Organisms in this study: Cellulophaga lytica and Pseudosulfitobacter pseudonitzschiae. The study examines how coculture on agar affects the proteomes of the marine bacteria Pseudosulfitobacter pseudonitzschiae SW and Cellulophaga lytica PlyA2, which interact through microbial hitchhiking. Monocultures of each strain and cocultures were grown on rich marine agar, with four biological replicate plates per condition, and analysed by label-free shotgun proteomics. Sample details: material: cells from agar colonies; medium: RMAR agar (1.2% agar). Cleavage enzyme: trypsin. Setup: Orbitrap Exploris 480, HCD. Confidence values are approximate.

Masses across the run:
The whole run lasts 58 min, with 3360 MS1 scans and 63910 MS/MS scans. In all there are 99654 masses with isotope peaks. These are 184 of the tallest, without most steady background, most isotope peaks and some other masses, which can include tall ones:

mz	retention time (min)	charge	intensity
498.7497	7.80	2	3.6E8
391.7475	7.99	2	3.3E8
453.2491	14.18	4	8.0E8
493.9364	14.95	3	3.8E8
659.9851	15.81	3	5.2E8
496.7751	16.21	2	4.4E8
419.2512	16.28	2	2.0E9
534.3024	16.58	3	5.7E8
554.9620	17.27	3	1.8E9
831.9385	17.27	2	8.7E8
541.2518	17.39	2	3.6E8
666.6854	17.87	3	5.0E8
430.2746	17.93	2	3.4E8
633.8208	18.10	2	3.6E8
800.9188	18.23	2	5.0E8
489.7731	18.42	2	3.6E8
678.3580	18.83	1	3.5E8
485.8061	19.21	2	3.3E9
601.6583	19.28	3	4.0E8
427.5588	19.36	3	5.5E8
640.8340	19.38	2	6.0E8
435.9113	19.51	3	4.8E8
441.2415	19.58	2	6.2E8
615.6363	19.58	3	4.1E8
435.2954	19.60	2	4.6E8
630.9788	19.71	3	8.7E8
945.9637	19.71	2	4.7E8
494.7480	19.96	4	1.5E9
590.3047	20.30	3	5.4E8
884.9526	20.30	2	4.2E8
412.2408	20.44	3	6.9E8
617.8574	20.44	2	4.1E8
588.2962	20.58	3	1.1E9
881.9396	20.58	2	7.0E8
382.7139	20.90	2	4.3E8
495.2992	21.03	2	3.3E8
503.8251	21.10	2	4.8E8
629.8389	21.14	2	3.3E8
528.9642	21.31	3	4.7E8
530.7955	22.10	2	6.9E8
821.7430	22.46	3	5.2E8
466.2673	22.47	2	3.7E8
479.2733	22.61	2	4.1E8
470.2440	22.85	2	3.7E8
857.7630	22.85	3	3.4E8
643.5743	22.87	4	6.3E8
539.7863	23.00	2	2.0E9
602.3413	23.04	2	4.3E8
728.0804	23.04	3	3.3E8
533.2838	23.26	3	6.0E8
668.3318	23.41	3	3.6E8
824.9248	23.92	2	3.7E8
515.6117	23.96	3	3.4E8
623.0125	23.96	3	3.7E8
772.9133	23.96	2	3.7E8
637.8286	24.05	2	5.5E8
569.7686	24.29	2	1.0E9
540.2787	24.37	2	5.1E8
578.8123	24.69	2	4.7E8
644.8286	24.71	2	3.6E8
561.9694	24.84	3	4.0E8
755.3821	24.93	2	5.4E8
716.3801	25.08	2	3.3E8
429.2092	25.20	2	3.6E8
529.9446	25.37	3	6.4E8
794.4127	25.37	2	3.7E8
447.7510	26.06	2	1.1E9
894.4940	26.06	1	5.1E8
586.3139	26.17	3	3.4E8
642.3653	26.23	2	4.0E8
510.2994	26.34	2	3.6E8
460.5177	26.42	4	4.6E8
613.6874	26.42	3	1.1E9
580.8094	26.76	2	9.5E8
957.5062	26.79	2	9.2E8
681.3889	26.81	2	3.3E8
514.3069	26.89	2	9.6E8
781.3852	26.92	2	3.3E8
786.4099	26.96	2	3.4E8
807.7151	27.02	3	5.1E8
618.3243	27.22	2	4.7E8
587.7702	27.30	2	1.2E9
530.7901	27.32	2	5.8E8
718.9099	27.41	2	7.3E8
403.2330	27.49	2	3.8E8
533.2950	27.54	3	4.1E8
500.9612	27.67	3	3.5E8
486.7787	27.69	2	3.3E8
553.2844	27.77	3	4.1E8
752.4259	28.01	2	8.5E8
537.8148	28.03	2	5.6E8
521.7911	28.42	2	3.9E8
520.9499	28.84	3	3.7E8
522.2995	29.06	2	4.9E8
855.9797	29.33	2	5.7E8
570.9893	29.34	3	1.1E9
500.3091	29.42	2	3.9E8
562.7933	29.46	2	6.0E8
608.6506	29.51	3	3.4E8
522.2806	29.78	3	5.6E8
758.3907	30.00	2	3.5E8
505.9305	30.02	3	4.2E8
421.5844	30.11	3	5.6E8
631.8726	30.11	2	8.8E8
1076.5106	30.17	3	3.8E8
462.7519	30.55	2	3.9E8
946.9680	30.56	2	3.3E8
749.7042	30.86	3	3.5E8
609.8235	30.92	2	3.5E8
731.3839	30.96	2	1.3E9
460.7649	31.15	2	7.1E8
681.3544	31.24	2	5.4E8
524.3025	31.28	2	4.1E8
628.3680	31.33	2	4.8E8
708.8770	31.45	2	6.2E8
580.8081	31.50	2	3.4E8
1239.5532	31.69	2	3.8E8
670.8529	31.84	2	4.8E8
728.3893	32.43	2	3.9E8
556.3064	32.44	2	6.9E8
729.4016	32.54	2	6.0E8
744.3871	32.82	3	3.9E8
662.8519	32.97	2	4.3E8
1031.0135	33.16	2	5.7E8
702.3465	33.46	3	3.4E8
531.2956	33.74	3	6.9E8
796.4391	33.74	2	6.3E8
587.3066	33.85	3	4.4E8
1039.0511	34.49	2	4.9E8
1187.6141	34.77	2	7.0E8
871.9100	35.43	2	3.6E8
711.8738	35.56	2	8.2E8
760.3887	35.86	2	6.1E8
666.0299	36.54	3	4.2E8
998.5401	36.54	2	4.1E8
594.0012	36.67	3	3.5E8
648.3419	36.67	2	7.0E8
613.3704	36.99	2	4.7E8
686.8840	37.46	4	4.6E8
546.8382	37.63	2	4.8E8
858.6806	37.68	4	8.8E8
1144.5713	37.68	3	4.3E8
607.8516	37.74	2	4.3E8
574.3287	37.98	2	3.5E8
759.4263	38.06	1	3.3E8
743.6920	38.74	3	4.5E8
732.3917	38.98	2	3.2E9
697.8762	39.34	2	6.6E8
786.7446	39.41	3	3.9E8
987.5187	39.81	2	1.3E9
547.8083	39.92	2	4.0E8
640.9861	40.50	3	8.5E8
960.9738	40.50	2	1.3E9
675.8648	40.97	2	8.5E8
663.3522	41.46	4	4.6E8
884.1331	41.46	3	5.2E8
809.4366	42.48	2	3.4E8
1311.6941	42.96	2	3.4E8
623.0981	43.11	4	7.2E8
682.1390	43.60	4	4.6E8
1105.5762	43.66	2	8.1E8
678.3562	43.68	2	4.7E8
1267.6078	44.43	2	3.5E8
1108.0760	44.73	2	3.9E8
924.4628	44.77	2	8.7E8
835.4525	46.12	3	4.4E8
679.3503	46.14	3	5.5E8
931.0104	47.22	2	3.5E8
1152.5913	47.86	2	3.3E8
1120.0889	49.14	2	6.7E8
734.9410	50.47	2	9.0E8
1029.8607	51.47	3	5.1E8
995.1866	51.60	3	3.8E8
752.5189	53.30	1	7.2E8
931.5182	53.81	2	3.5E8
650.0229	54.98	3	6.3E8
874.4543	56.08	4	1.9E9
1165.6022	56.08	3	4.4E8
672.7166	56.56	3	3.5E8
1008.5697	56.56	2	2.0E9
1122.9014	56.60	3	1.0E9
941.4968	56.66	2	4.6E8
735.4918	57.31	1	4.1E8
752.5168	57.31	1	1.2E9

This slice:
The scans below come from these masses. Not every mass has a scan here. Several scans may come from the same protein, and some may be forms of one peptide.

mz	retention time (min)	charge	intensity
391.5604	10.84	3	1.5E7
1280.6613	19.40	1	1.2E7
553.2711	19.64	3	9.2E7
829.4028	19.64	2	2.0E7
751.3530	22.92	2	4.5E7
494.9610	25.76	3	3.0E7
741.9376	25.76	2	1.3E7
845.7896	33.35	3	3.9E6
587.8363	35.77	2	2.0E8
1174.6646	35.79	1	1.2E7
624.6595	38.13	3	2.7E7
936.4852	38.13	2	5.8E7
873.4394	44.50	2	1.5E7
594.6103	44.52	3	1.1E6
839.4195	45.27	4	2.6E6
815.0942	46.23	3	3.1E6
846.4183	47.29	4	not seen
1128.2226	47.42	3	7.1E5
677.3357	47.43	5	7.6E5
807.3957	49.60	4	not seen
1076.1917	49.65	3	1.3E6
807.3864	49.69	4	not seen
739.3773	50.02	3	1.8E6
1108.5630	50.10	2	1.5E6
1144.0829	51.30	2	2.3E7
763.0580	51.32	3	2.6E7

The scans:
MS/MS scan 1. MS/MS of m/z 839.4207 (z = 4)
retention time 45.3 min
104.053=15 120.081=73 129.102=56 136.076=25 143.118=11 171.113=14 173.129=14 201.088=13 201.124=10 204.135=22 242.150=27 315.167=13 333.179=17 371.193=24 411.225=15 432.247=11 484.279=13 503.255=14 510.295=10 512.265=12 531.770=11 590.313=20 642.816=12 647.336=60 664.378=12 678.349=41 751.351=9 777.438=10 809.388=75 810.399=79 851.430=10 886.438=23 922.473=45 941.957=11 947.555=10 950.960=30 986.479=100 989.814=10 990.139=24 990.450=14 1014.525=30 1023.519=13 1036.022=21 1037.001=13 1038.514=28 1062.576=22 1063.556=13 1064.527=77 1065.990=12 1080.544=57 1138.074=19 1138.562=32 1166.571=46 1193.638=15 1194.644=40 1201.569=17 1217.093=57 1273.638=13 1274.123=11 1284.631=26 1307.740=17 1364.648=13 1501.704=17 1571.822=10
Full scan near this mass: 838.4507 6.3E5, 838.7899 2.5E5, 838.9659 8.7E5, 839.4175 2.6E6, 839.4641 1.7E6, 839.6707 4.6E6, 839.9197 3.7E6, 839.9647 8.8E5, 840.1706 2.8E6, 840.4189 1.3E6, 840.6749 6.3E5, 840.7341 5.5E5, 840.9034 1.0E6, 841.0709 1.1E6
Best match: KYTVADMITGFGVAEAAKHYYDIYGGTVEGK [confident]
Peak labels: 104.053 is immonium M | 120.081 is immonium F | 129.102 is y1-H2O | 136.076 is immonium Y | 173.129 is int(TV-CO) | 201.088 is int(AE) | 201.124 is int(TV) | 204.135 is y2 | 315.167 is y3-H2O | 333.179 is y3 | 432.247 is y4 | 503.255 is b9-H2O++ | 512.265 is b9++ | 531.770 is b10-H2O++ | 590.313 is y6 | 642.816 is b12++ | 647.336 is y7 | 678.349 is b6 | 751.351 is y13++ | 809.388 is b7 | 810.399 is y8 | 886.438 is y16++ | 922.473 is b8 | 941.957 is y17-H2O++ | 950.960 is y17++ | 986.479 is y18++ | 1023.519 is b9 | 1036.022 is y19++ | 1038.514 is y10 | 1064.527 is y20++ | 1080.544 is b10 | 1138.074 is y21++ | 1166.571 is y22++ | 1201.569 is y11 | 1217.093 is y23++ | 1273.638 is y24++ | 1284.631 is b12 | 1364.648 is y12 | 1501.704 is y13
Looks chimeric with: AVAEILNDLEVVYTK (2+), giving 171.113 is b2 | 242.150 is b3 | 371.193 is b4 | 411.225 is y3 | 484.279 is b5 | 510.295 is y4 | 1193.638 is y10

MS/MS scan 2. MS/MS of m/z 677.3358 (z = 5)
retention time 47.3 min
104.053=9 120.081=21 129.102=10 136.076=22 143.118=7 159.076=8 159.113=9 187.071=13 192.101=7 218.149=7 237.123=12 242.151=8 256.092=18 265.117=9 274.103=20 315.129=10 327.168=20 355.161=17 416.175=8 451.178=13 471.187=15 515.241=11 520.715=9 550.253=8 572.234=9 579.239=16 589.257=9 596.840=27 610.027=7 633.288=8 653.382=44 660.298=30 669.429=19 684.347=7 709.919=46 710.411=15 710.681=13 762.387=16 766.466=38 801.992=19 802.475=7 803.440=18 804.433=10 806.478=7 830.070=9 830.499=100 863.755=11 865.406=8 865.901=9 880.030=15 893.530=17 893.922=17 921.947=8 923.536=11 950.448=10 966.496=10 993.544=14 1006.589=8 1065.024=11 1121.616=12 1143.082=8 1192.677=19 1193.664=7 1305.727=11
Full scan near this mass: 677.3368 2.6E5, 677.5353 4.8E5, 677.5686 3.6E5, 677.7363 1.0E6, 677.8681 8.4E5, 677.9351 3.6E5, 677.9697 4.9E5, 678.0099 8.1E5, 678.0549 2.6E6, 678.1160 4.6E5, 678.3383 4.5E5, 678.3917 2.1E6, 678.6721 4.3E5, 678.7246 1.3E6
Best match: YTVADMITGFGVAEAAKHYYDIYGGTVEGKR [possible]
Peak labels: 104.053 is immonium M | 120.081 is immonium F | 136.076 is immonium Y | 237.123 is a2 | 265.117 is b2 | 550.253 is b5 | 803.440 is y8 | 830.070 is y23+++ | 863.755 is y24+++ | 966.496 is y9

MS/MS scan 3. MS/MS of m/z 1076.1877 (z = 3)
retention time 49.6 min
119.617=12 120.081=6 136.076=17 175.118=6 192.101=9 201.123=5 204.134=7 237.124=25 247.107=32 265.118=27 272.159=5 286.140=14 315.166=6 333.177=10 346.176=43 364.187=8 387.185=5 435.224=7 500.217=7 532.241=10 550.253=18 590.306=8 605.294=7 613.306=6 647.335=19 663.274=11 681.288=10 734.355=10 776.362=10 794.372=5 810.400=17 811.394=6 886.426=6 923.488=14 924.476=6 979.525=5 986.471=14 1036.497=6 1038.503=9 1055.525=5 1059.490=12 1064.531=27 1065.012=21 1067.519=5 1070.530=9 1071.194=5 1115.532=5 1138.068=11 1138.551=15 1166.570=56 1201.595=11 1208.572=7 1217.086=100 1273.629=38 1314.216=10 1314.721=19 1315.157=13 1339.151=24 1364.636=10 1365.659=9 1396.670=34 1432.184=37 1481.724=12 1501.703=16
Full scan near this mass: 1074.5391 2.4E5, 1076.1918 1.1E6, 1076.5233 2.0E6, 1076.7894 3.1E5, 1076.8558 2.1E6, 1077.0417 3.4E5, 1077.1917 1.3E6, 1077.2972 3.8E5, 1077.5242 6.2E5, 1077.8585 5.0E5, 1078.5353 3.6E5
Compared with scan 1, this peptide measures about 128.11 Da lighter. Shared peaks include that scan's y13, y16++, y18++, y20++, y21++, y22++, y23++ and y24++. Shifted by that mass: that scan's b7 to 681.288 (b6 here), b8 to 794.372 (b7 here).
Best match: YTVADMITGFGVAEAAKHYYDIYGGTVEGK [confident]
Peak labels: 120.081 is immonium F | 136.076 is immonium Y | 201.123 is int(TV) | 204.134 is y2 | 237.124 is a2 | 247.107 is b2-H2O | 265.118 is b2 | 272.159 is int(TVA) | 286.140 is int(VAD) | 315.166 is y3-H2O | 333.177 is y3 | 346.176 is b3-H2O | 364.187 is b3 | 387.185 is int(TVAD) | 435.224 is b4 | 532.241 is b5-H2O | 550.253 is b5 | 590.306 is y6 | 647.335 is y7 | 663.274 is b6-H2O | 681.288 is b6 | 776.362 is b7-H2O | 794.372 is b7 | 810.400 is y8 | 886.426 is y16++ | 923.488 is y9 | 986.471 is y18++ | 1038.503 is y10 | 1055.525 is y20-H2O++ | 1064.531 is y20++ | 1070.530 is precursor-NH3+++ | 1138.068 is y21++ | 1166.570 is y22++ | 1201.595 is y11 | 1208.572 is y23-NH3++ | 1217.086 is y23++ | 1273.629 is y24++ | 1339.151 is y25++ | 1364.636 is y12 | 1396.670 is y26++ | 1432.184 is y27++ | 1481.724 is y28++ | 1501.703 is y13

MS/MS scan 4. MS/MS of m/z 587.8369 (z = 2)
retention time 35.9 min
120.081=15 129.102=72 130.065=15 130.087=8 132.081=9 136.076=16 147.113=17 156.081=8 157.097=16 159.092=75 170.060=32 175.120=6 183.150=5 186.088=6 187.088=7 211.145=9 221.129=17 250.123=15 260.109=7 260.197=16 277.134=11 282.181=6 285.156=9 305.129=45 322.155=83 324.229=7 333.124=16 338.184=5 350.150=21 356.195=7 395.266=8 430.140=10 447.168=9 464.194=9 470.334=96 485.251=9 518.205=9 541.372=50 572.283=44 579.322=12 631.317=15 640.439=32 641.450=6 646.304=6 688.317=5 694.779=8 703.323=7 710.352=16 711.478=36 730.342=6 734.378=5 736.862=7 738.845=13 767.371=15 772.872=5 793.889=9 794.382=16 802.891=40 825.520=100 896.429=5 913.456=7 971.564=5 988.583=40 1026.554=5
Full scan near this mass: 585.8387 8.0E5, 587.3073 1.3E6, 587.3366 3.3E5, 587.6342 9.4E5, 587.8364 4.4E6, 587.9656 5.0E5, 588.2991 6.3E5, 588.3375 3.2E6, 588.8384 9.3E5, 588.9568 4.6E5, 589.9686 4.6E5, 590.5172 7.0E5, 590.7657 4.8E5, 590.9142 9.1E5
Best match: WYNAVAPLLK [confident]
Peak labels: 129.102 is y1-H2O | 130.087 is y1-NH3 | 136.076 is immonium Y | 147.113 is y1 | 159.092 is immonium W | 183.150 is int(PL-CO) | 186.088 is int(NA) | 211.145 is int(PL) | 260.197 is y2 | 282.181 is int(APL) | 285.156 is int(NAV) | 322.155 is a2 | 324.229 is int(PLL) | 350.150 is b2 | 356.195 is int(NAVA) | 395.266 is int(APLL) | 447.168 is b3-NH3 | 464.194 is b3 | 470.334 is y4 | 518.205 is b4-NH3 | 541.372 is y5 | 579.322 is precursor-NH3++ | 640.439 is y6 | 711.478 is y7 | 825.520 is y8 | 971.564 is y9-NH3 | 988.583 is y9

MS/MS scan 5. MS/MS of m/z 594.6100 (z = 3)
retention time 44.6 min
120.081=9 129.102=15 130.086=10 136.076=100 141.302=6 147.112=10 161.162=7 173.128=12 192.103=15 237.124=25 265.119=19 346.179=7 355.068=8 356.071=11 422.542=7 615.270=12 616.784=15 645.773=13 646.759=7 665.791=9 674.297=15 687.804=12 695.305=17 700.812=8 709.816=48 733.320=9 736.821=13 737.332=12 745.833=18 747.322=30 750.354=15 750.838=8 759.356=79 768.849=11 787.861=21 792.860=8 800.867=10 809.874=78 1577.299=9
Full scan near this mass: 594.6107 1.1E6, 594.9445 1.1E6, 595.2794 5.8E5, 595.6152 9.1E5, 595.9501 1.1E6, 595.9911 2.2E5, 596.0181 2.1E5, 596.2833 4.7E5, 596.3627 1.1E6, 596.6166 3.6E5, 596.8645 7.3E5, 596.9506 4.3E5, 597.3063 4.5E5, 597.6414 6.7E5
Best match: YTVADMITGFGVAEAAK with a calcium ion in place of two protons (+37.947 Da); the site is not settled [possible]
Peak labels: 120.081 is immonium F | 129.102 is y1-H2O | 130.086 is y1-NH3 | 136.076 is immonium Y | 147.112 is y1 | 237.124 is a2 | 265.119 is b2 | 346.179 is b3-H2O | 616.784 is y12++ | 665.791 is y13-NH3++ | 674.297 is y13++ | 700.812 is y14-H2O++ | 709.816 is y14++ | 750.838 is y15-NH3++ | 759.356 is y15++ | 800.867 is y16-H2O++ | 809.874 is y16++

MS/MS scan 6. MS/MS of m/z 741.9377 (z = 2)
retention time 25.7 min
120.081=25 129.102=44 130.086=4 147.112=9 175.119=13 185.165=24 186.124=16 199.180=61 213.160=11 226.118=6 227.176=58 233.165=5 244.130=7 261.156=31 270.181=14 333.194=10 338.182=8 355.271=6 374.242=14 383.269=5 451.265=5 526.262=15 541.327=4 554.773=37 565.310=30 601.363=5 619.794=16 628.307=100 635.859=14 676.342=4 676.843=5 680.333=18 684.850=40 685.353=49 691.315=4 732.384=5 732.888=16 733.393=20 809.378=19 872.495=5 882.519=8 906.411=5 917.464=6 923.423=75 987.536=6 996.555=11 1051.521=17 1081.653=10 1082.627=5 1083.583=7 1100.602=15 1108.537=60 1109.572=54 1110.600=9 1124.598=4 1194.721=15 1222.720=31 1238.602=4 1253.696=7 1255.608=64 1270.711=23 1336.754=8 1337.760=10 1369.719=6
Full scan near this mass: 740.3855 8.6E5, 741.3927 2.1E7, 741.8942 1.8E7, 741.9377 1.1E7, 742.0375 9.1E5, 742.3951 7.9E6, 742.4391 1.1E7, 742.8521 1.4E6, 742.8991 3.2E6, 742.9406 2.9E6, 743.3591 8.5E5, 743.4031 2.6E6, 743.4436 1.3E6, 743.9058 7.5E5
Best match: IVGIIDRDGGIINK [confident]
Peak labels: 129.102 is y1-H2O | 130.086 is y1-NH3 | 147.112 is y1 | 185.165 is a2 | 213.160 is b2 | 244.130 is y2-NH3 | 261.156 is y2 | 270.181 is b3 | 355.271 is a4 | 374.242 is y3 | 383.269 is b4 | 601.363 is y6 | 635.859 is y12++ | 872.495 is y8 | 882.519 is b8 | 987.536 is y9 | 996.555 is b10 | 1083.583 is y10-NH3 | 1100.602 is y10 | 1194.721 is a12 | 1222.720 is b12 | 1253.696 is y12-NH3 | 1270.711 is y12 | 1336.754 is b13 | 1337.760 is b13 isotope

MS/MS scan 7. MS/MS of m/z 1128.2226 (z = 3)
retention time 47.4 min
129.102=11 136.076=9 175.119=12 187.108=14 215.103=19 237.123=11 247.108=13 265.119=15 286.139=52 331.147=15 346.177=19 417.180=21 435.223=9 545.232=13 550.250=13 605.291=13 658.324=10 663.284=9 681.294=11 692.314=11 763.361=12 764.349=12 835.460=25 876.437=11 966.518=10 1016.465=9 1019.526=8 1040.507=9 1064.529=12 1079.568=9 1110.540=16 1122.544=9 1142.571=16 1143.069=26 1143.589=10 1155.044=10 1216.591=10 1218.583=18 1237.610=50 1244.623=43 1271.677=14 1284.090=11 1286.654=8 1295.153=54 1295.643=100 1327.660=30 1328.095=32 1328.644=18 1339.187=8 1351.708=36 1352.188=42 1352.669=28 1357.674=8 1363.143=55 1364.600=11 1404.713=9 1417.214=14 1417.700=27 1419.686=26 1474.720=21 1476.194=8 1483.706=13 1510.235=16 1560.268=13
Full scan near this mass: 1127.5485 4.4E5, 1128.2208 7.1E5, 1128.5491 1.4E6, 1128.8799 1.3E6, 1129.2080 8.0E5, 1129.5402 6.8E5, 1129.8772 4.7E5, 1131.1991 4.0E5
Relative to scan 3, this peptide measures about 156.10 Da heavier. Recurring here: that scan's b2, b4, b5 and b6. Shifted by that mass, divided by the ion's charge: that scan's y8 to 966.518 (y9 here), y11 to 1357.674 (y12 here), y18++ to 1064.529 (y19++ here), y20++ to 1142.571 (y21++ here), y22++ to 1244.623 (y23++ here).
Best match: YTVADMITGFGVAEAAKHYYDIYGGTVEGKR [probable]
Peak labels: 136.076 is immonium Y | 175.119 is y1 | 237.123 is a2 | 247.108 is b2-H2O | 265.119 is b2 | 286.139 is int(VAD) | 346.177 is b3-H2O | 417.180 is int(VADM) | 435.223 is b4 | 550.250 is b5 | 663.284 is b6-H2O | 681.294 is b6 | 966.518 is y9 | 1064.529 is y19++ | 1079.568 is y10 | 1122.544 is precursor-NH3+++ | 1142.571 is y21++ | 1143.069 is y21++ isotope | 1237.610 is b12-H2O | 1244.623 is y23++ | 1295.153 is y24++ | 1351.708 is y25++ | 1357.674 is y12 | 1417.214 is y26++ | 1474.720 is y27++ | 1510.235 is y28++

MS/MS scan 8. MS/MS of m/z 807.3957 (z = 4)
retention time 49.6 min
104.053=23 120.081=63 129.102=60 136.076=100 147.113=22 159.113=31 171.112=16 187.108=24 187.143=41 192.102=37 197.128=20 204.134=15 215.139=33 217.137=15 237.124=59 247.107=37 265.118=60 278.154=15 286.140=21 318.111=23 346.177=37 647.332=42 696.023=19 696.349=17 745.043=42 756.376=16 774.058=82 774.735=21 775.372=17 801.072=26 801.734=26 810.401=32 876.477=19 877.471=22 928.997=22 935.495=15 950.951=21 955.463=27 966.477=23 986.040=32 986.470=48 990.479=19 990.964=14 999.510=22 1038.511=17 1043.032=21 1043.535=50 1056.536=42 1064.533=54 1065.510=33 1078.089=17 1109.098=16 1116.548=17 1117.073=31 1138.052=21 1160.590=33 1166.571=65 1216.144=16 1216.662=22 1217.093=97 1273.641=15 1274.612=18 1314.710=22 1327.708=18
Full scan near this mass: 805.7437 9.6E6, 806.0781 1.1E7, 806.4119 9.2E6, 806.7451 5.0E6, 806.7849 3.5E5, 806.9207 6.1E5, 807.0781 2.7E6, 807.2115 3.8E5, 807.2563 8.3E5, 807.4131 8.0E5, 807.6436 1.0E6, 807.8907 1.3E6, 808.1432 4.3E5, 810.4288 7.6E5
The same neutral mass as scan 3, in a different charge state and at about the same time. The peaks in common include that scan's y8, y10, y18++, y20++, y21++, y22++, y23++ and y24++.
Best match: YTVADMITGFGVAEAAKHYYDIYGGTVEGK [probable]
Peak labels: 104.053 is immonium M | 120.081 is immonium F | 129.102 is y1-H2O | 136.076 is immonium Y | 147.113 is y1 | 171.112 is int(VA) | 187.108 is y2-NH3 | 187.143 is int(IT-CO) | 197.128 is int(IT-H2O) | 204.134 is y2 | 215.139 is int(IT) | 237.124 is a2 | 247.107 is b2-H2O | 265.118 is b2 | 286.140 is int(VAD) | 318.111 is int(ADM) | 346.177 is b3-H2O | 647.332 is y7 | 810.401 is y8 | 950.951 is y17++ | 986.470 is y18++ | 1038.511 is y10 | 1064.533 is y20++ | 1138.052 is y21++ | 1166.571 is y22++ | 1217.093 is y23++ | 1273.641 is y24++

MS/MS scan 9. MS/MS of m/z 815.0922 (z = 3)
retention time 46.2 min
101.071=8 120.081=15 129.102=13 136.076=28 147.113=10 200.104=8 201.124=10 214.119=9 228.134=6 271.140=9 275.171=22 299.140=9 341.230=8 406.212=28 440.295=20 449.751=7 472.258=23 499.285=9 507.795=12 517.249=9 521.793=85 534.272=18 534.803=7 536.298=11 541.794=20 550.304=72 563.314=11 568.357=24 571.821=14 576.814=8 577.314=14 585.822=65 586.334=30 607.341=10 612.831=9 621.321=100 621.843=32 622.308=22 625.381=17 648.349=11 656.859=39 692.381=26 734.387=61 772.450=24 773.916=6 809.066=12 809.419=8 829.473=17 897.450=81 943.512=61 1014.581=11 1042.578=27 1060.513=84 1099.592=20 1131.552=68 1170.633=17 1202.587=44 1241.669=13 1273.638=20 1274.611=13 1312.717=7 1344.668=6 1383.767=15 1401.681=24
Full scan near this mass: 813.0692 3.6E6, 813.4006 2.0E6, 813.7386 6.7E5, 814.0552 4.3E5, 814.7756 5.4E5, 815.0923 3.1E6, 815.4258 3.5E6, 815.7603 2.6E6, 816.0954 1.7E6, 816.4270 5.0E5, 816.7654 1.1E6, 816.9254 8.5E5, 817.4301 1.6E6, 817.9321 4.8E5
Best match: RAIVQGFGNVGAAAAYYLSQMGAK [confident]
Peak labels: 101.071 is immonium Q | 120.081 is immonium F | 129.102 is y1-H2O | 136.076 is immonium Y | 147.113 is y1 | 200.104 is int(GAA) | 201.124 is y2-NH3 | 214.119 is int(NV) | 228.134 is int(VQ) | 271.140 is int(GNV) | 275.171 is y3 | 341.230 is b3 | 406.212 is y4 | 440.295 is b4 | 472.258 is b9++ | 517.249 is y5-NH3 | 521.793 is b10++ | 534.272 is y5 | 541.794 is b11-NH3++ | 550.304 is b11++ | 568.357 is b5 | 576.814 is b12-H2O++ | 577.314 is b12-NH3++ | 585.822 is b12++ | 612.831 is b13-NH3++ | 625.381 is b6 | 648.349 is b14-NH3++ | 656.859 is b14++ | 692.381 is b15++ | 734.387 is y7 | 772.450 is b7 | 773.916 is b16++ | 809.419 is precursor-NH3+++ | 829.473 is b8 | 897.450 is y8 | 943.512 is b9 | 1014.581 is a10 | 1042.578 is b10 | 1060.513 is y9 | 1099.592 is b11 | 1131.552 is y10 | 1170.633 is b12 | 1202.587 is y11 | 1241.669 is b13 | 1273.638 is y12 | 1312.717 is b14 | 1344.668 is y13 | 1383.767 is b15 | 1401.681 is y14

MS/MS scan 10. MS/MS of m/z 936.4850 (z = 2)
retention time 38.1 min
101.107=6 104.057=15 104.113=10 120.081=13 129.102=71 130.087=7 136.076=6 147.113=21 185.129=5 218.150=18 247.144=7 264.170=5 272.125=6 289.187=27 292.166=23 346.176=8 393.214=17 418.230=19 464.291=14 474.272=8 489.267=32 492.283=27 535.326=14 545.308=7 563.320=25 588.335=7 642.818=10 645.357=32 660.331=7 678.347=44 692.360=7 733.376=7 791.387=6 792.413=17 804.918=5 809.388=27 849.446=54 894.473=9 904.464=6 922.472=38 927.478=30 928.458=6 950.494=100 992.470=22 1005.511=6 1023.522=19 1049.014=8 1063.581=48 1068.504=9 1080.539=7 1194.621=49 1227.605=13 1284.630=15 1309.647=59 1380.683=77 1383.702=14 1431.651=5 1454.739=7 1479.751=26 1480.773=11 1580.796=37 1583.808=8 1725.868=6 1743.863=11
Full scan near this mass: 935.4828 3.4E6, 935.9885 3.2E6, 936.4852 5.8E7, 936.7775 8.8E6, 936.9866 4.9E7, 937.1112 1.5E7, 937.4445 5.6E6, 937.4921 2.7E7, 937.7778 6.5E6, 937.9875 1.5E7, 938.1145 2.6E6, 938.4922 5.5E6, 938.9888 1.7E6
Compared with scan 1, the neutral mass is about 1482.70 Da lighter. The peaks in common include that scan's b6, b7, b8, b9, b10, b12 and b12++.
Best match: KYTVADMITGFGVAEAAK [confident]
Peak labels: 101.107 is a1 | 120.081 is immonium F | 129.102 is y1-H2O | 130.087 is y1-NH3 | 136.076 is immonium Y | 147.113 is y1 | 218.150 is y2 | 264.170 is a2 | 272.125 is int(AEA) | 289.187 is y3 | 292.166 is b2 | 393.214 is b3 | 418.230 is y4 | 474.272 is b4-H2O | 489.267 is y5 | 492.283 is b4 | 535.326 is a5 | 545.308 is b5-H2O | 563.320 is b5 | 588.335 is y6 | 642.818 is b12++ | 645.357 is y7 | 660.331 is b6-H2O | 678.347 is b6 | 692.360 is b13++ | 809.388 is b7 | 849.446 is y9 | 894.473 is a8 | 904.464 is b8-H2O | 922.472 is b8 | 927.478 is precursor-H2O++ | 950.494 is y10 | 1005.511 is b9-H2O | 1023.522 is b9 | 1063.581 is y11 | 1080.539 is b10 | 1194.621 is y12 | 1227.605 is b11 | 1284.630 is b12 | 1309.647 is y13 | 1380.683 is y14 | 1383.702 is b13 | 1454.739 is b14 | 1479.751 is y15 | 1580.796 is y16 | 1725.868 is b17 | 1743.863 is y17

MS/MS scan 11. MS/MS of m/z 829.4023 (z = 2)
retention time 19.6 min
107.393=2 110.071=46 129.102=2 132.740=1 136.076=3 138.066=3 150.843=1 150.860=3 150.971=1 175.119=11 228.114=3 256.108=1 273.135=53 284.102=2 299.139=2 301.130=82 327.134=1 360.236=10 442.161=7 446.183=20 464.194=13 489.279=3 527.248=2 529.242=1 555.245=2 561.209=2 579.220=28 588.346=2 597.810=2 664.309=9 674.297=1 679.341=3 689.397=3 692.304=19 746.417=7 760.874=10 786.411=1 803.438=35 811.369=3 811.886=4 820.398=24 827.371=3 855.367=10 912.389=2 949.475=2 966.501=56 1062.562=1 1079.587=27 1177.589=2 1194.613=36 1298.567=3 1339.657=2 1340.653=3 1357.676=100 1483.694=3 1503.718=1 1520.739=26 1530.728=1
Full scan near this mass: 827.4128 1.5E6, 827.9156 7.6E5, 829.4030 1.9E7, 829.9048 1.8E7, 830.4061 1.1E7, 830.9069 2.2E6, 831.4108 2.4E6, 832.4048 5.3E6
Relative to scan 7, this peptide measures about 1724.86 Da lighter. Recurring here: that scan's y1, y9, y10 and y12.
Best match: HYYDIYGGTVEGKR [confident]
Peak labels: 110.071 is immonium H | 136.076 is immonium Y | 175.119 is y1 | 273.135 is a2 | 299.139 is int(YY-CO) | 301.130 is b2 | 327.134 is int(YY) | 360.236 is y3 | 442.161 is int(YYD) | 446.183 is b3-H2O | 464.194 is b3 | 489.279 is y4 | 555.245 is int(YYDI) | 561.209 is b4-H2O | 579.220 is b4 | 588.346 is y5 | 597.810 is y11++ | 664.309 is a5 | 674.297 is b5-H2O | 679.341 is y12++ | 689.397 is y6 | 692.304 is b5 | 746.417 is y7 | 760.874 is y13++ | 786.411 is y8-NH3 | 803.438 is y8 | 820.398 is precursor-H2O++ | 827.371 is a6 | 855.367 is b6 | 912.389 is b7 | 949.475 is y9-NH3 | 966.501 is y9 | 1062.562 is y10-NH3 | 1079.587 is y10 | 1177.589 is y11-NH3 | 1194.613 is y11 | 1298.567 is b11 | 1339.657 is y12-H2O | 1340.653 is y12-NH3 | 1357.676 is y12 | 1483.694 is b13 | 1503.718 is y13-NH3 | 1520.739 is y13

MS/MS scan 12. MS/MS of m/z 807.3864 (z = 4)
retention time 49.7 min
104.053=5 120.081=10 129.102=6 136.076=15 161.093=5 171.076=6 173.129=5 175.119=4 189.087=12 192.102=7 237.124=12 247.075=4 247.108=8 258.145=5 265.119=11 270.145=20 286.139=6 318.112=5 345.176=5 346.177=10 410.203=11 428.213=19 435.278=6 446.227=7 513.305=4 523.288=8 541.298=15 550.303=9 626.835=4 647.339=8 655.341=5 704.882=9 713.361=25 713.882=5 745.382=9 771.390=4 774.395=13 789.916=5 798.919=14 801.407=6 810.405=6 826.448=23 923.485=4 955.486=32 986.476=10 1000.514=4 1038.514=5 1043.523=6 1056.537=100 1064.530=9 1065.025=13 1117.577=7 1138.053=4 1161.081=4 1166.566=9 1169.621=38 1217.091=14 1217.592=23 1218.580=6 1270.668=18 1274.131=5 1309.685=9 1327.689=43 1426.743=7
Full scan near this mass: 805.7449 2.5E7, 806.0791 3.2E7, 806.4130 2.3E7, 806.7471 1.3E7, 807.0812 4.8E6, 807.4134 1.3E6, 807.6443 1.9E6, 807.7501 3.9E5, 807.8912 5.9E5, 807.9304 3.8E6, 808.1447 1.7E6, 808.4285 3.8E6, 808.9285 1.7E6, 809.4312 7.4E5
Same neutral mass as scan 3, at another charge and at about the same time. Recurring here: scan 3's y8, y9, y10, y18++, y20++, y21++, y22++ and y23++.
Best match: YTVADMITGFGVAEAAKHYYDIYGGTVEGK [probable]
Peak labels: 104.053 is immonium M | 120.081 is immonium F | 129.102 is y1-H2O | 136.076 is immonium Y | 237.124 is a2 | 247.108 is b2-H2O | 258.145 is y5-H2O++ | 265.119 is b2 | 346.177 is b3-H2O | 647.339 is y7 | 810.405 is y8 | 923.485 is y9 | 986.476 is y18++ | 1038.514 is y10 | 1064.530 is y20++ | 1065.025 is y20++ isotope | 1138.053 is y21++ | 1166.566 is y22++ | 1217.091 is y23++ | 1217.592 is y23++ isotope
Looks chimeric with: STVGTITEIYDFLR (2+), giving 175.119 is y1 | 189.087 is b2 | 345.176 is b4 | 446.227 is b5 | 550.303 is y4 | 713.361 is y5 | 826.448 is y6 | 955.486 is y7 | 1056.537 is y8 | 1169.621 is y9 | 1270.668 is y10 | 1327.689 is y11

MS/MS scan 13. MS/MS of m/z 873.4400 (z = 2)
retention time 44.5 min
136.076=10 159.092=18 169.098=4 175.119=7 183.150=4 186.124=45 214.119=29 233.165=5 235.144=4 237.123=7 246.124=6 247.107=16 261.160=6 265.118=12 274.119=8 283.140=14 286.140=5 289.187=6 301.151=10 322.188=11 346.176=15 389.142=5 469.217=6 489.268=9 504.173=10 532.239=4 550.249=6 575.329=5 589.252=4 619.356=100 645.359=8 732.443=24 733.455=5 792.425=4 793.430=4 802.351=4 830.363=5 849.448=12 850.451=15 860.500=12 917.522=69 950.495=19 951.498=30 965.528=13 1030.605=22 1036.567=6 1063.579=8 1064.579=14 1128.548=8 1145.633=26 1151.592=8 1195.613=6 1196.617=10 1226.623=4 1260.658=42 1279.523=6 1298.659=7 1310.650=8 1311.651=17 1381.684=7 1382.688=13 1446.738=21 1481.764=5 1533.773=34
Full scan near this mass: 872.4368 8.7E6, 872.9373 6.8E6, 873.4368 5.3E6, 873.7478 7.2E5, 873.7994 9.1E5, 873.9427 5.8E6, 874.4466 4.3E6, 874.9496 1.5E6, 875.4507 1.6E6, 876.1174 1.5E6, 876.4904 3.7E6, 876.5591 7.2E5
Best match: YTVADMITGFGVAEAAK selected as M+2 [confident]
Peak labels: 136.076 is immonium Y | 237.123 is a2 | 247.107 is b2-H2O | 265.118 is b2 | 289.187 is y3 | 346.176 is b3-H2O | 489.268 is y5 | 532.239 is b5-H2O | 550.249 is b5 | 645.359 is y7 | 792.425 is y8 | 793.430 is y8 isotope | 849.448 is y9 | 850.451 is y9 isotope | 950.495 is y10 | 951.498 is y10 isotope | 1063.579 is y11 | 1064.579 is y11 isotope

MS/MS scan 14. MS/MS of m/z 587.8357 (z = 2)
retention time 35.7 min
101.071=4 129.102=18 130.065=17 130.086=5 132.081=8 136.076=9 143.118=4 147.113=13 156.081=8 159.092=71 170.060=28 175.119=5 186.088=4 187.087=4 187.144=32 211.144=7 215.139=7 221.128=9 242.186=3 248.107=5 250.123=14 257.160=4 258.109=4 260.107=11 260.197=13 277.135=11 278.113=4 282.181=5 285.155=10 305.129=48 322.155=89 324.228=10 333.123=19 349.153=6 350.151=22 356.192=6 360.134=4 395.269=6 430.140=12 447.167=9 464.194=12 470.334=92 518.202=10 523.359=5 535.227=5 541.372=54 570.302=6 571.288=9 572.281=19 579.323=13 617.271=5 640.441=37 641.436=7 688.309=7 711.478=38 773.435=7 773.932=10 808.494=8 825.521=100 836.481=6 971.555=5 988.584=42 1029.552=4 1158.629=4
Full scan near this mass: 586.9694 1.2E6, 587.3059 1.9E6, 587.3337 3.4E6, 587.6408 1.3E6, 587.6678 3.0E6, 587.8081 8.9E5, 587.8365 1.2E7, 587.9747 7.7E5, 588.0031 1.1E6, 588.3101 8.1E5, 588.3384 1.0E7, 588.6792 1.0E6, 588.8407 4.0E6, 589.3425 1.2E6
The same precursor as scan 4 and at about the same time. Shared peaks include scan 4's y1, y2, y4, y5, y6, y7, y8 and y9.
Best match: WYNAVAPLLK [confident]
Peak labels: 129.102 is y1-H2O | 130.086 is y1-NH3 | 136.076 is immonium Y | 147.113 is y1 | 159.092 is immonium W | 186.088 is int(NA) | 211.144 is int(PL) | 242.186 is y2-H2O | 260.197 is y2 | 278.113 is int(YN) | 282.181 is int(APL) | 285.155 is int(NAV) | 322.155 is a2 | 324.228 is int(PLL) | 349.153 is int(YNA) | 350.151 is b2 | 356.192 is int(NAVA) | 395.269 is int(APLL) | 447.167 is b3-NH3 | 464.194 is b3 | 470.334 is y4 | 518.202 is b4-NH3 | 535.227 is b4 | 541.372 is y5 | 579.323 is precursor-NH3++ | 617.271 is b5-NH3 | 640.441 is y6 | 688.309 is b6-NH3 | 711.478 is y7 | 808.494 is y8-NH3 | 825.521 is y8 | 971.555 is y9-NH3 | 988.584 is y9

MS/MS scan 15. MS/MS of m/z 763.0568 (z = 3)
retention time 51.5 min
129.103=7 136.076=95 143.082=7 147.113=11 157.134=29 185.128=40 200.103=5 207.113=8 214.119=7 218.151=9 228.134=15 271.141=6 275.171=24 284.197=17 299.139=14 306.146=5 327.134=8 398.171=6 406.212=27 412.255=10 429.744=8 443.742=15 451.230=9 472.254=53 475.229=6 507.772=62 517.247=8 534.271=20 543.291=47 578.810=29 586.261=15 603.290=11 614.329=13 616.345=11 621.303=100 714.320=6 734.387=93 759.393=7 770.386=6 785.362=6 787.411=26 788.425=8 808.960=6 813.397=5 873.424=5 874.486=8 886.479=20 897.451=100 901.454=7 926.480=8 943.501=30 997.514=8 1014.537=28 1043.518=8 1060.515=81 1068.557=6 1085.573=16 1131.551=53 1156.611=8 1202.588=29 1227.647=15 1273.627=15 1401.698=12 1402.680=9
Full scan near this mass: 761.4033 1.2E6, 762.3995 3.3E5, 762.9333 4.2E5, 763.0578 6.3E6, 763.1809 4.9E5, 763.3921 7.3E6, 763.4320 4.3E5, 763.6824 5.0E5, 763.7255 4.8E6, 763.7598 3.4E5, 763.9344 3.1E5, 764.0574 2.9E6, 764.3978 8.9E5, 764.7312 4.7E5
Compared with scan 9, this peptide measures about 156.11 Da lighter. Recurring here: that scan's y4, y5, y7, y8, y9, y10, y11 and y12. Shifted by that mass: that scan's b3 to 185.128 (b2 here), b4 to 284.197 (b3 here), b5 to 412.255 (b4 here), b7 to 616.345 (b6 here), b9 to 787.411 (b8 here).
Best match: AIVQGFGNVGAAAAYYLSQMGAK [confident]
Peak labels: 129.103 is y1-H2O | 136.076 is immonium Y | 143.082 is int(AA) | 147.113 is y1 | 157.134 is a2 | 185.128 is b2 | 200.103 is int(GAA) | 214.119 is int(NV) | 218.151 is y2 | 228.134 is int(VQ) | 271.141 is int(GNV) | 275.171 is y3 | 284.197 is b3 | 299.139 is int(YY-CO) | 306.146 is int(AAY) | 327.134 is int(YY) | 398.171 is int(AYY) | 406.212 is y4 | 412.255 is b4 | 517.247 is y5-NH3 | 534.271 is y5 | 603.290 is y6-H2O | 616.345 is b6 | 621.303 is y6 | 734.387 is y7 | 770.386 is b8-NH3 | 787.411 is b8 | 886.479 is b9 | 897.451 is y8 | 926.480 is b10-NH3 | 943.501 is b10 | 997.514 is b11-NH3 | 1014.537 is b11 | 1060.515 is y9 | 1068.557 is b12-NH3 | 1085.573 is b12 | 1131.551 is y10 | 1156.611 is b13 | 1202.588 is y11 | 1227.647 is b14 | 1273.627 is y12

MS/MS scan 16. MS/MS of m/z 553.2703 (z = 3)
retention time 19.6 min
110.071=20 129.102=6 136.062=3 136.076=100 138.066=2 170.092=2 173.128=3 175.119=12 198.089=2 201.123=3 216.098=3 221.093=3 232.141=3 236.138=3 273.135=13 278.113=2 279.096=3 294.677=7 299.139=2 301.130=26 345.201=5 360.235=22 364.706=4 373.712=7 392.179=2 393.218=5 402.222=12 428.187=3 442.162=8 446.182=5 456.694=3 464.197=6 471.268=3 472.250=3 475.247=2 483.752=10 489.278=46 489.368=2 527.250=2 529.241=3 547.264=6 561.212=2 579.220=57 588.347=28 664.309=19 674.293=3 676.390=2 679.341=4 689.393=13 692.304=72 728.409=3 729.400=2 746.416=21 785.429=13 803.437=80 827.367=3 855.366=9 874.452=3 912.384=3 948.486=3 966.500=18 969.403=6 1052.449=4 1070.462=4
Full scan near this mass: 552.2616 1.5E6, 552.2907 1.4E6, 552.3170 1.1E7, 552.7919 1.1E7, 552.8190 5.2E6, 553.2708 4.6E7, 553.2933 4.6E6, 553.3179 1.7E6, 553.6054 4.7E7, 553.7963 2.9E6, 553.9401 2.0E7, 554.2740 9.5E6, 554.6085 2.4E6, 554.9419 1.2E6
The same neutral mass as scan 11, in a different charge state and at about the same time. The peaks in common include scan 11's y3, y4, y5, y6, y7, y8, y9 and y12++.
Best match: HYYDIYGGTVEGKR [confident]
Peak labels: 110.071 is immonium H | 136.076 is immonium Y | 173.128 is int(TV-CO) | 175.119 is y1 | 198.089 is int(GGT-H2O) | 201.123 is int(TV) | 216.098 is int(GGT) | 221.093 is int(YG) | 236.138 is y4-H2O++ | 273.135 is a2 | 278.113 is int(YGG) | 279.096 is int(YD) | 294.677 is y5++ | 301.130 is b2 | 345.201 is y6++ | 360.235 is y3 | 364.706 is y7-H2O++ | 373.712 is y7++ | 392.179 is int(YDI) | 393.218 is y8-H2O++ | 402.222 is y8++ | 428.187 is b6++ | 442.162 is int(YYD) | 446.182 is b3-H2O | 456.694 is b7++ | 464.197 is b3 | 471.268 is y4-H2O | 472.250 is y4-NH3 | 483.752 is y9++ | 489.278 is y4 | 547.264 is precursor-H2O+++ | 561.212 is b4-H2O | 579.220 is b4 | 588.347 is y5 | 664.309 is a5 | 674.293 is b5-H2O | 679.341 is y12++ | 689.393 is y6 | 692.304 is b5 | 728.409 is y7-H2O | 746.416 is y7 | 785.429 is y8-H2O | 803.437 is y8 | 827.367 is a6 | 855.366 is b6 | 912.384 is b7 | 948.486 is y9-H2O | 966.500 is y9 | 969.403 is b8 | 1052.449 is b9-H2O | 1070.462 is b9

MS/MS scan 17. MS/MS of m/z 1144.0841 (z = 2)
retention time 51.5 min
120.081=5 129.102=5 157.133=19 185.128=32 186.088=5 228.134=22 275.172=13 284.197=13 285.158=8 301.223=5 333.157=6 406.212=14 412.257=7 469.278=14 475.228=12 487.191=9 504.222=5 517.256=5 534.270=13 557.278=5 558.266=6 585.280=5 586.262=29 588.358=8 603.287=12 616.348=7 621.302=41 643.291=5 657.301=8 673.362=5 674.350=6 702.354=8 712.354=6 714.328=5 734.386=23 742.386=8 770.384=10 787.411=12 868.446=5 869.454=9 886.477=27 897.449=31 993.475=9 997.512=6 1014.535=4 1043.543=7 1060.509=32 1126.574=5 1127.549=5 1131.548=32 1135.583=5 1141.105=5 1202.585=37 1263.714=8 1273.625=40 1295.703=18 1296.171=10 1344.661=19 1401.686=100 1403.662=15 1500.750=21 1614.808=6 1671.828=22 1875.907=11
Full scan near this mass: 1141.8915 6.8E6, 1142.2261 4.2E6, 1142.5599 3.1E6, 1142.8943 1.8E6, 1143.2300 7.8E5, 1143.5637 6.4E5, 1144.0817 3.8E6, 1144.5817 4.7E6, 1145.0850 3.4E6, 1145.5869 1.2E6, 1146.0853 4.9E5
Same neutral mass as scan 15, in a different charge state and at about the same time. Shared peaks include scan 15's y5, y6, y7, y8, y9, y10, y11 and y12.
Best match: AIVQGFGNVGAAAAYYLSQMGAK [confident]
Peak labels: 120.081 is immonium F | 129.102 is y1-H2O | 157.133 is a2 | 185.128 is b2 | 186.088 is int(QG) | 228.134 is int(VQ) | 275.172 is y3 | 284.197 is b3 | 285.158 is int(VQG) | 333.157 is int(QGF) | 406.212 is y4 | 412.257 is b4 | 469.278 is b5 | 534.270 is y5 | 603.287 is y6-H2O | 616.348 is b6 | 621.302 is y6 | 673.362 is b7 | 734.386 is y7 | 770.384 is b8-NH3 | 787.411 is b8 | 869.454 is b9-NH3 | 886.477 is b9 | 897.449 is y8 | 993.475 is y20-H2O++ | 997.512 is b11-NH3 | 1014.535 is b11 | 1060.509 is y9 | 1131.548 is y10 | 1202.585 is y11 | 1273.625 is y12 | 1344.661 is y13 | 1401.686 is y14 | 1500.750 is y15 | 1614.808 is y16 | 1671.828 is y17 | 1875.907 is y19

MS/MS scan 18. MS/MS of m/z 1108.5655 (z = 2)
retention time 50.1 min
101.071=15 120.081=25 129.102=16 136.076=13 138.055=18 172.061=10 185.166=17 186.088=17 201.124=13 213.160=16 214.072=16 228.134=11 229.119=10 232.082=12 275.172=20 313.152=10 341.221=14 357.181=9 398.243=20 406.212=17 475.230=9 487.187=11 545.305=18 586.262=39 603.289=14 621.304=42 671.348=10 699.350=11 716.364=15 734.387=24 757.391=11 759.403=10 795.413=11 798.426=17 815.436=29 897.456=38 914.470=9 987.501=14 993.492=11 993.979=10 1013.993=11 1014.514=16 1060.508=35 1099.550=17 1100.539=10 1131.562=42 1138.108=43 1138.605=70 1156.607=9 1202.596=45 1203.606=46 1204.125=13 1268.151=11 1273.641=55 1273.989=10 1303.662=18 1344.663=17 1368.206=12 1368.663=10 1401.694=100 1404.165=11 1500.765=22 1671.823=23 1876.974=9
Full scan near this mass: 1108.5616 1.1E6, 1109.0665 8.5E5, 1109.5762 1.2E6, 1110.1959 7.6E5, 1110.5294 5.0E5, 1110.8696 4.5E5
Relative to scan 15, the neutral mass is about 71.03 Da lighter. The peaks in common include that scan's y4, y6, y7, y8, y9, y10, y11 and y12. Moved by the same mass: that scan's b3 to 213.160 (b2 here), b4 to 341.221 (b3 here), b6 to 545.305 (b5 here), b8 to 716.364 (b7 here), b9 to 815.436 (b8 here).
Best match: IVQGFGNVGAAAAYYLSQMGAK [confident]
Peak labels: 101.071 is immonium Q | 120.081 is immonium F | 129.102 is y1-H2O | 136.076 is immonium Y | 185.166 is a2 | 186.088 is int(QG) | 201.124 is y2-NH3 | 213.160 is b2 | 228.134 is int(VQ) | 275.172 is y3 | 341.221 is b3 | 398.243 is b4 | 406.212 is y4 | 545.305 is b5 | 603.289 is y6-H2O | 621.304 is y6 | 699.350 is b7-NH3 | 716.364 is b7 | 734.387 is y7 | 798.426 is b8-NH3 | 815.436 is b8 | 897.456 is y8 | 993.492 is y20-H2O++ | 993.979 is y20-NH3++ | 1060.508 is y9 | 1099.550 is precursor-H2O++ | 1131.562 is y10 | 1138.605 is b13-H2O | 1156.607 is b13 | 1202.596 is y11 | 1203.606 is y11 isotope | 1273.641 is y12 | 1344.663 is y13 | 1401.694 is y14 | 1500.765 is y15 | 1671.823 is y17

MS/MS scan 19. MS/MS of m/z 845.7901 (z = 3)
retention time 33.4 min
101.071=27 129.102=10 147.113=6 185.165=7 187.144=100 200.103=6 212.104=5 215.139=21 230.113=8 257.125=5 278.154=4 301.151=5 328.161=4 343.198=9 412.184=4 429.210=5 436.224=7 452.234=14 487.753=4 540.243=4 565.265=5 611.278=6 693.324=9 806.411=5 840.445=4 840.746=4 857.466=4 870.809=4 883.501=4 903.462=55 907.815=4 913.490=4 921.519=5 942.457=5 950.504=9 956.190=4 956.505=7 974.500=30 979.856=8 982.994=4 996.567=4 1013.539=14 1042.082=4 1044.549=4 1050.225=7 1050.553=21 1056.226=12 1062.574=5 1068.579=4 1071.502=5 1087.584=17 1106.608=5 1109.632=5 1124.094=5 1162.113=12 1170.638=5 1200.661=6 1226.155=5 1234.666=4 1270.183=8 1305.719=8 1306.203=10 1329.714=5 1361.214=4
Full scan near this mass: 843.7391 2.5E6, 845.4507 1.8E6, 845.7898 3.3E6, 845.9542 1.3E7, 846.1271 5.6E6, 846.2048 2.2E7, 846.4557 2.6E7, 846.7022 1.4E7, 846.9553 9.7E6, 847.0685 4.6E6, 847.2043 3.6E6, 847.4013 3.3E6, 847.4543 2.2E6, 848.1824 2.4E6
Best match: IVGIIDRDGGIINKEGFSFEEVK [probable]
Peak labels: 129.102 is y1-H2O | 147.113 is y1 | 185.165 is a2 | 921.519 is b9-H2O | 942.457 is y8 | 1071.502 is y9 | 1109.632 is b11 | 1162.113 is y21++
Looks chimeric with: TIQTAQQAAQQELQKKQQELLAPIQESAMK (4+), giving 215.139 is b2 | 278.154 is y2 | 343.198 is b3 | 436.224 is y4 | 565.265 is y5 | 693.324 is y6 | 806.411 is y7 | 903.462 is y8 | 974.500 is y9 | 1087.584 is y10 | 1200.661 is y11 | 1329.714 is y12

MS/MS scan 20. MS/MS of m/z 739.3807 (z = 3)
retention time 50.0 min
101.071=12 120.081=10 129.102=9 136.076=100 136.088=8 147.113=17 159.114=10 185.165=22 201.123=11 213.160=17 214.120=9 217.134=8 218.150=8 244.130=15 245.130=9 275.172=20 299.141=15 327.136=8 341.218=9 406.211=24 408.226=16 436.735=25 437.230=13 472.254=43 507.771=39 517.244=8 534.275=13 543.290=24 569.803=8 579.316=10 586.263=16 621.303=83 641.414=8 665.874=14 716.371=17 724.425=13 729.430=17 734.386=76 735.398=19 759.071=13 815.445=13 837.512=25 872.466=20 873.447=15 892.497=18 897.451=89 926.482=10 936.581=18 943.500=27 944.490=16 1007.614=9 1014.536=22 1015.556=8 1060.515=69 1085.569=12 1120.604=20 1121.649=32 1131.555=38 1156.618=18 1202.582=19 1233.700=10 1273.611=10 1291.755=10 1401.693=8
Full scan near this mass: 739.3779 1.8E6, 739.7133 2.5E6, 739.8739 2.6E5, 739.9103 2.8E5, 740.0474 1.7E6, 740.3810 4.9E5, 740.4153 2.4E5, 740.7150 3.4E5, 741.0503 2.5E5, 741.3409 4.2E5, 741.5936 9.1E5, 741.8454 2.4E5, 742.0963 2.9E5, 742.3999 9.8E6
Same neutral mass as scan 18, in a different charge state and at about the same time. Recurring here: that scan's y4, y6, y7, y8, y9, y10, y11 and y14.
Best match: IVQGFGNVGAAAAYYLSQMGAK [confident]
Peak labels: 101.071 is immonium Q | 120.081 is immonium F | 129.102 is y1-H2O | 136.076 is immonium Y | 147.113 is y1 | 185.165 is a2 | 201.123 is y2-NH3 | 213.160 is b2 | 214.120 is int(NV) | 218.150 is y2 | 275.172 is y3 | 299.141 is int(YY-CO) | 327.136 is int(YY) | 341.218 is b3 | 406.211 is y4 | 517.244 is y5-NH3 | 534.275 is y5 | 621.303 is y6 | 716.371 is b7 | 734.386 is y7 | 815.445 is b8 | 872.466 is b9 | 897.451 is y8 | 926.482 is b10-NH3 | 943.500 is b10 | 1014.536 is b11 | 1060.515 is y9 | 1085.569 is b12 | 1131.555 is y10 | 1156.618 is b13 | 1202.582 is y11 | 1273.611 is y12 | 1401.693 is y14

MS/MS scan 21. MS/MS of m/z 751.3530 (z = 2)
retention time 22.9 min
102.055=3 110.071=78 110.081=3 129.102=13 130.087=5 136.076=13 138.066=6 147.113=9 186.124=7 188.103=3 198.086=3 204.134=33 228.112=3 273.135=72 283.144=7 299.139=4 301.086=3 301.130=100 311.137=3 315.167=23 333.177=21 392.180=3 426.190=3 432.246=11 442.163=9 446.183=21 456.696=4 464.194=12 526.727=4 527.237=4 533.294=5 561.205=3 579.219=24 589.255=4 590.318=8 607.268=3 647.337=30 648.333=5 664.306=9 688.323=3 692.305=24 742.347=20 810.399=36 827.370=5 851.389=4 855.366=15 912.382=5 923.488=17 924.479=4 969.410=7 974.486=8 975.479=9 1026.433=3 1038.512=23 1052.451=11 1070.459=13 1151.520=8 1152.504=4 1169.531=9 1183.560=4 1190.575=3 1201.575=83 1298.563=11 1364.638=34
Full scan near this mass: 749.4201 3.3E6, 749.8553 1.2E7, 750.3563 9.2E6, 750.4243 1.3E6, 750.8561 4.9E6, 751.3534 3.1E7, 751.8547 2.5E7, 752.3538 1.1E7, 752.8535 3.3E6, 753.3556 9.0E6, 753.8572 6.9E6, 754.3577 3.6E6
Against scan 16, this peptide measures about 156.10 Da lighter. Recurring here: scan 16's b3, b4, b5, b6, b7, b7++, b8 and b9. Moved by the same mass: that scan's y3 to 204.134 (y2 here), y4 to 333.177 (y3 here), y5 to 432.246 (y4 here), y6 to 533.294 (y5 here), y7 to 590.318 (y6 here).
Best match: HYYDIYGGTVEGK [confident]
Peak labels: 102.055 is immonium E | 110.071 is immonium H | 129.102 is y1-H2O | 130.087 is y1-NH3 | 136.076 is immonium Y | 147.113 is y1 | 186.124 is y2-H2O | 204.134 is y2 | 273.135 is a2 | 301.130 is b2 | 315.167 is y3-H2O | 333.177 is y3 | 392.180 is int(YDI) | 432.246 is y4 | 442.163 is int(YYD) | 446.183 is b3-H2O | 456.696 is b7++ | 464.194 is b3 | 526.727 is b9-H2O++ | 533.294 is y5 | 561.205 is b4-H2O | 579.219 is b4 | 590.318 is y6 | 647.337 is y7 | 664.306 is a5 | 692.305 is b5 | 742.347 is precursor-H2O++ | 810.399 is y8 | 827.370 is a6 | 855.366 is b6 | 912.382 is b7 | 923.488 is y9 | 969.410 is b8 | 1038.512 is y10 | 1052.451 is b9-H2O | 1070.459 is b9 | 1151.520 is b10-H2O | 1169.531 is b10 | 1183.560 is y11-H2O | 1201.575 is y11 | 1298.563 is b11 | 1364.638 is y12

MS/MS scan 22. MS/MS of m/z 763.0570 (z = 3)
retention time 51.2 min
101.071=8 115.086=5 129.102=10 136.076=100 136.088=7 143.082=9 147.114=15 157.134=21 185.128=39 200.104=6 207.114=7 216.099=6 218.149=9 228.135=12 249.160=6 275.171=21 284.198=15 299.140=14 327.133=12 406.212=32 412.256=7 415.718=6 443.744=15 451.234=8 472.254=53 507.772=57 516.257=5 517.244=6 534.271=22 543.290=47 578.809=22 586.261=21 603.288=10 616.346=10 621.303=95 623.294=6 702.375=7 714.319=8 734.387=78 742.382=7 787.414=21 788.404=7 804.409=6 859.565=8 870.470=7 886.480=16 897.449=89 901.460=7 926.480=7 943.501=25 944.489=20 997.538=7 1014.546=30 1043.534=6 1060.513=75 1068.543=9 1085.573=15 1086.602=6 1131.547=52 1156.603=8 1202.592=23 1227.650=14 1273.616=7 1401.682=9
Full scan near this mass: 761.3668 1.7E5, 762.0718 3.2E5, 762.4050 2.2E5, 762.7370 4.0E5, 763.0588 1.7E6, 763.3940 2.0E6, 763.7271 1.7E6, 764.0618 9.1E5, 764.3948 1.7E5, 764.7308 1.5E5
Same precursor as scan 15 and at about the same time. Recurring here: scan 15's y5, y6, y7, y8, y9, y10, y11 and y12.
Best match: AIVQGFGNVGAAAAYYLSQMGAK [confident]
Peak labels: 101.071 is immonium Q | 115.086 is int(AA-CO) | 129.102 is y1-H2O | 136.076 is immonium Y | 143.082 is int(AA) | 147.114 is y1 | 157.134 is a2 | 185.128 is b2 | 200.104 is int(GAA) | 216.099 is int(SQ) | 218.149 is y2 | 228.135 is int(VQ) | 275.171 is y3 | 284.198 is b3 | 299.140 is int(YY-CO) | 327.133 is int(YY) | 406.212 is y4 | 412.256 is b4 | 517.244 is y5-NH3 | 534.271 is y5 | 603.288 is y6-H2O | 616.346 is b6 | 621.303 is y6 | 734.387 is y7 | 787.414 is b8 | 886.480 is b9 | 897.449 is y8 | 926.480 is b10-NH3 | 943.501 is b10 | 1014.546 is b11 | 1060.513 is y9 | 1068.543 is b12-NH3 | 1085.573 is b12 | 1131.547 is y10 | 1156.603 is b13 | 1202.592 is y11 | 1227.650 is b14 | 1273.616 is y12 | 1401.682 is y14

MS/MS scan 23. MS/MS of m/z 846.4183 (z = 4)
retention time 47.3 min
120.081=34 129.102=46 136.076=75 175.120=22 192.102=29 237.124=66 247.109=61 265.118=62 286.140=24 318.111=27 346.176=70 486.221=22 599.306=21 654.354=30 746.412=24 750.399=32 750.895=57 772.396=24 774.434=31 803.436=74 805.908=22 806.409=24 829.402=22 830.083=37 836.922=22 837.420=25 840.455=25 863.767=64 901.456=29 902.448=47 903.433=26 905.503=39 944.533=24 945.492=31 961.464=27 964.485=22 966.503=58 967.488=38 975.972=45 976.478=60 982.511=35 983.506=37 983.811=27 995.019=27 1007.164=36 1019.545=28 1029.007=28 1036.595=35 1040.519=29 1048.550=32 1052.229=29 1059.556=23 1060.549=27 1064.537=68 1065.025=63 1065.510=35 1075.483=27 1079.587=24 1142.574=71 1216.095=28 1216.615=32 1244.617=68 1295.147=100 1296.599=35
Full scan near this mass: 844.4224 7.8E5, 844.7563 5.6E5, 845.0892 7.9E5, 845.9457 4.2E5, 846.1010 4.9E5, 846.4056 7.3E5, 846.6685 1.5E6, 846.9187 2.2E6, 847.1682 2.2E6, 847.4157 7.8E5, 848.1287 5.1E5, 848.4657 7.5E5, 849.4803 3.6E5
The same neutral mass as scan 7, in a different charge state and at about the same time. Shared peaks include scan 7's b2, y1, y9, y10, y19++, y21++, y23++ and y24++.
Best match: YTVADMITGFGVAEAAKHYYDIYGGTVEGKR [confident]
Peak labels: 120.081 is immonium F | 136.076 is immonium Y | 175.120 is y1 | 237.124 is a2 | 247.109 is b2-H2O | 265.118 is b2 | 286.140 is int(VAD) | 318.111 is int(ADM) | 346.176 is b3-H2O | 746.412 is y7 | 803.436 is y8 | 829.402 is y14++ | 830.083 is y23+++ | 863.767 is y24+++ | 901.456 is y25+++ | 964.485 is y17++ | 966.503 is y9 | 1007.164 is y28+++ | 1029.007 is y18++ | 1064.537 is y19++ | 1079.587 is y10 | 1142.574 is y21++ | 1216.095 is y22++ | 1244.617 is y23++ | 1295.147 is y24++

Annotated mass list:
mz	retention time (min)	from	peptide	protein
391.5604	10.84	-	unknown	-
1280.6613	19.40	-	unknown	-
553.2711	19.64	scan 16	HYYDIYGGTVEGKR	Glu/Leu/Phe/Val dehydrogenase (F0RDU8)
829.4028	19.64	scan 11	HYYDIYGGTVEGKR	Glu/Leu/Phe/Val dehydrogenase (F0RDU8)
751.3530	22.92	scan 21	HYYDIYGGTVEGK	Glu/Leu/Phe/Val dehydrogenase (F0RDU8)
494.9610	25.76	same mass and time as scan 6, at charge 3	IVGIIDRDGGIINK	Glu/Leu/Phe/Val dehydrogenase (F0RDU8)
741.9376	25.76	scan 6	IVGIIDRDGGIINK	Glu/Leu/Phe/Val dehydrogenase (F0RDU8)
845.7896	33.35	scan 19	IVGIIDRDGGIINKEGFSFEEVK	Glu/Leu/Phe/Val dehydrogenase (F0RDU8)
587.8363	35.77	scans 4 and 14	WYNAVAPLLK	Glu/Leu/Phe/Val dehydrogenase (F0RDU8)
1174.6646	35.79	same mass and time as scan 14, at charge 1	WYNAVAPLLK	Glu/Leu/Phe/Val dehydrogenase (F0RDU8)
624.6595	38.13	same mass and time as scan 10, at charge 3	KYTVADMITGFGVAEAAK	Glu/Leu/Phe/Val dehydrogenase (F0RDU8)
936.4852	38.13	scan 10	KYTVADMITGFGVAEAAK	Glu/Leu/Phe/Val dehydrogenase (F0RDU8)
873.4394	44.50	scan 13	YTVADMITGFGVAEAAK selected as M+2	Glu/Leu/Phe/Val dehydrogenase (F0RDU8)
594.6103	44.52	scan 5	YTVADMITGFGVAEAAK with a calcium ion in place of two protons (+37.947 Da) (unlocalised) (only a guess)	Glu/Leu/Phe/Val dehydrogenase (F0RDU8), if the peptide is right
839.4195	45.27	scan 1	KYTVADMITGFGVAEAAKHYYDIYGGTVEGK	Glu/Leu/Phe/Val dehydrogenase (F0RDU8)
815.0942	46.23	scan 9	RAIVQGFGNVGAAAAYYLSQMGAK	Glu/Leu/Phe/Val dehydrogenase (F0RDU8)
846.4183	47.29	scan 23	YTVADMITGFGVAEAAKHYYDIYGGTVEGKR	Glu/Leu/Phe/Val dehydrogenase (F0RDU8)
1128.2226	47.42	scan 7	YTVADMITGFGVAEAAKHYYDIYGGTVEGKR	Glu/Leu/Phe/Val dehydrogenase (F0RDU8)
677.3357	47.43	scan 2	YTVADMITGFGVAEAAKHYYDIYGGTVEGKR (uncertain)	Glu/Leu/Phe/Val dehydrogenase (F0RDU8), if the peptide is right
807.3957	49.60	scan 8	YTVADMITGFGVAEAAKHYYDIYGGTVEGK	Glu/Leu/Phe/Val dehydrogenase (F0RDU8)
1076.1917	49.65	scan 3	YTVADMITGFGVAEAAKHYYDIYGGTVEGK	Glu/Leu/Phe/Val dehydrogenase (F0RDU8)
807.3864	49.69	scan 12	YTVADMITGFGVAEAAKHYYDIYGGTVEGK	Glu/Leu/Phe/Val dehydrogenase (F0RDU8)
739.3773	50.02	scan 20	IVQGFGNVGAAAAYYLSQMGAK	Glu/Leu/Phe/Val dehydrogenase (F0RDU8)
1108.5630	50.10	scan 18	IVQGFGNVGAAAAYYLSQMGAK	Glu/Leu/Phe/Val dehydrogenase (F0RDU8)
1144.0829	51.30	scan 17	AIVQGFGNVGAAAAYYLSQMGAK	Glu/Leu/Phe/Val dehydrogenase (F0RDU8)
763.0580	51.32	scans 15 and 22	AIVQGFGNVGAAAAYYLSQMGAK	Glu/Leu/Phe/Val dehydrogenase (F0RDU8)

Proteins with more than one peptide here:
- Scans 1, 3, 4, 6, 7, 8, 9, 10, 11, 12, 13, 14, 15, 16, 17, 18, 19, 20, 21, 22 and 23: 13 peptides of Glu/Leu/Phe/Val dehydrogenase (Celly_2037, F0RDU8). These scans cover residues 96-105 and 177-254 of its 408 residues. Scans 2 and 5 may belong here too.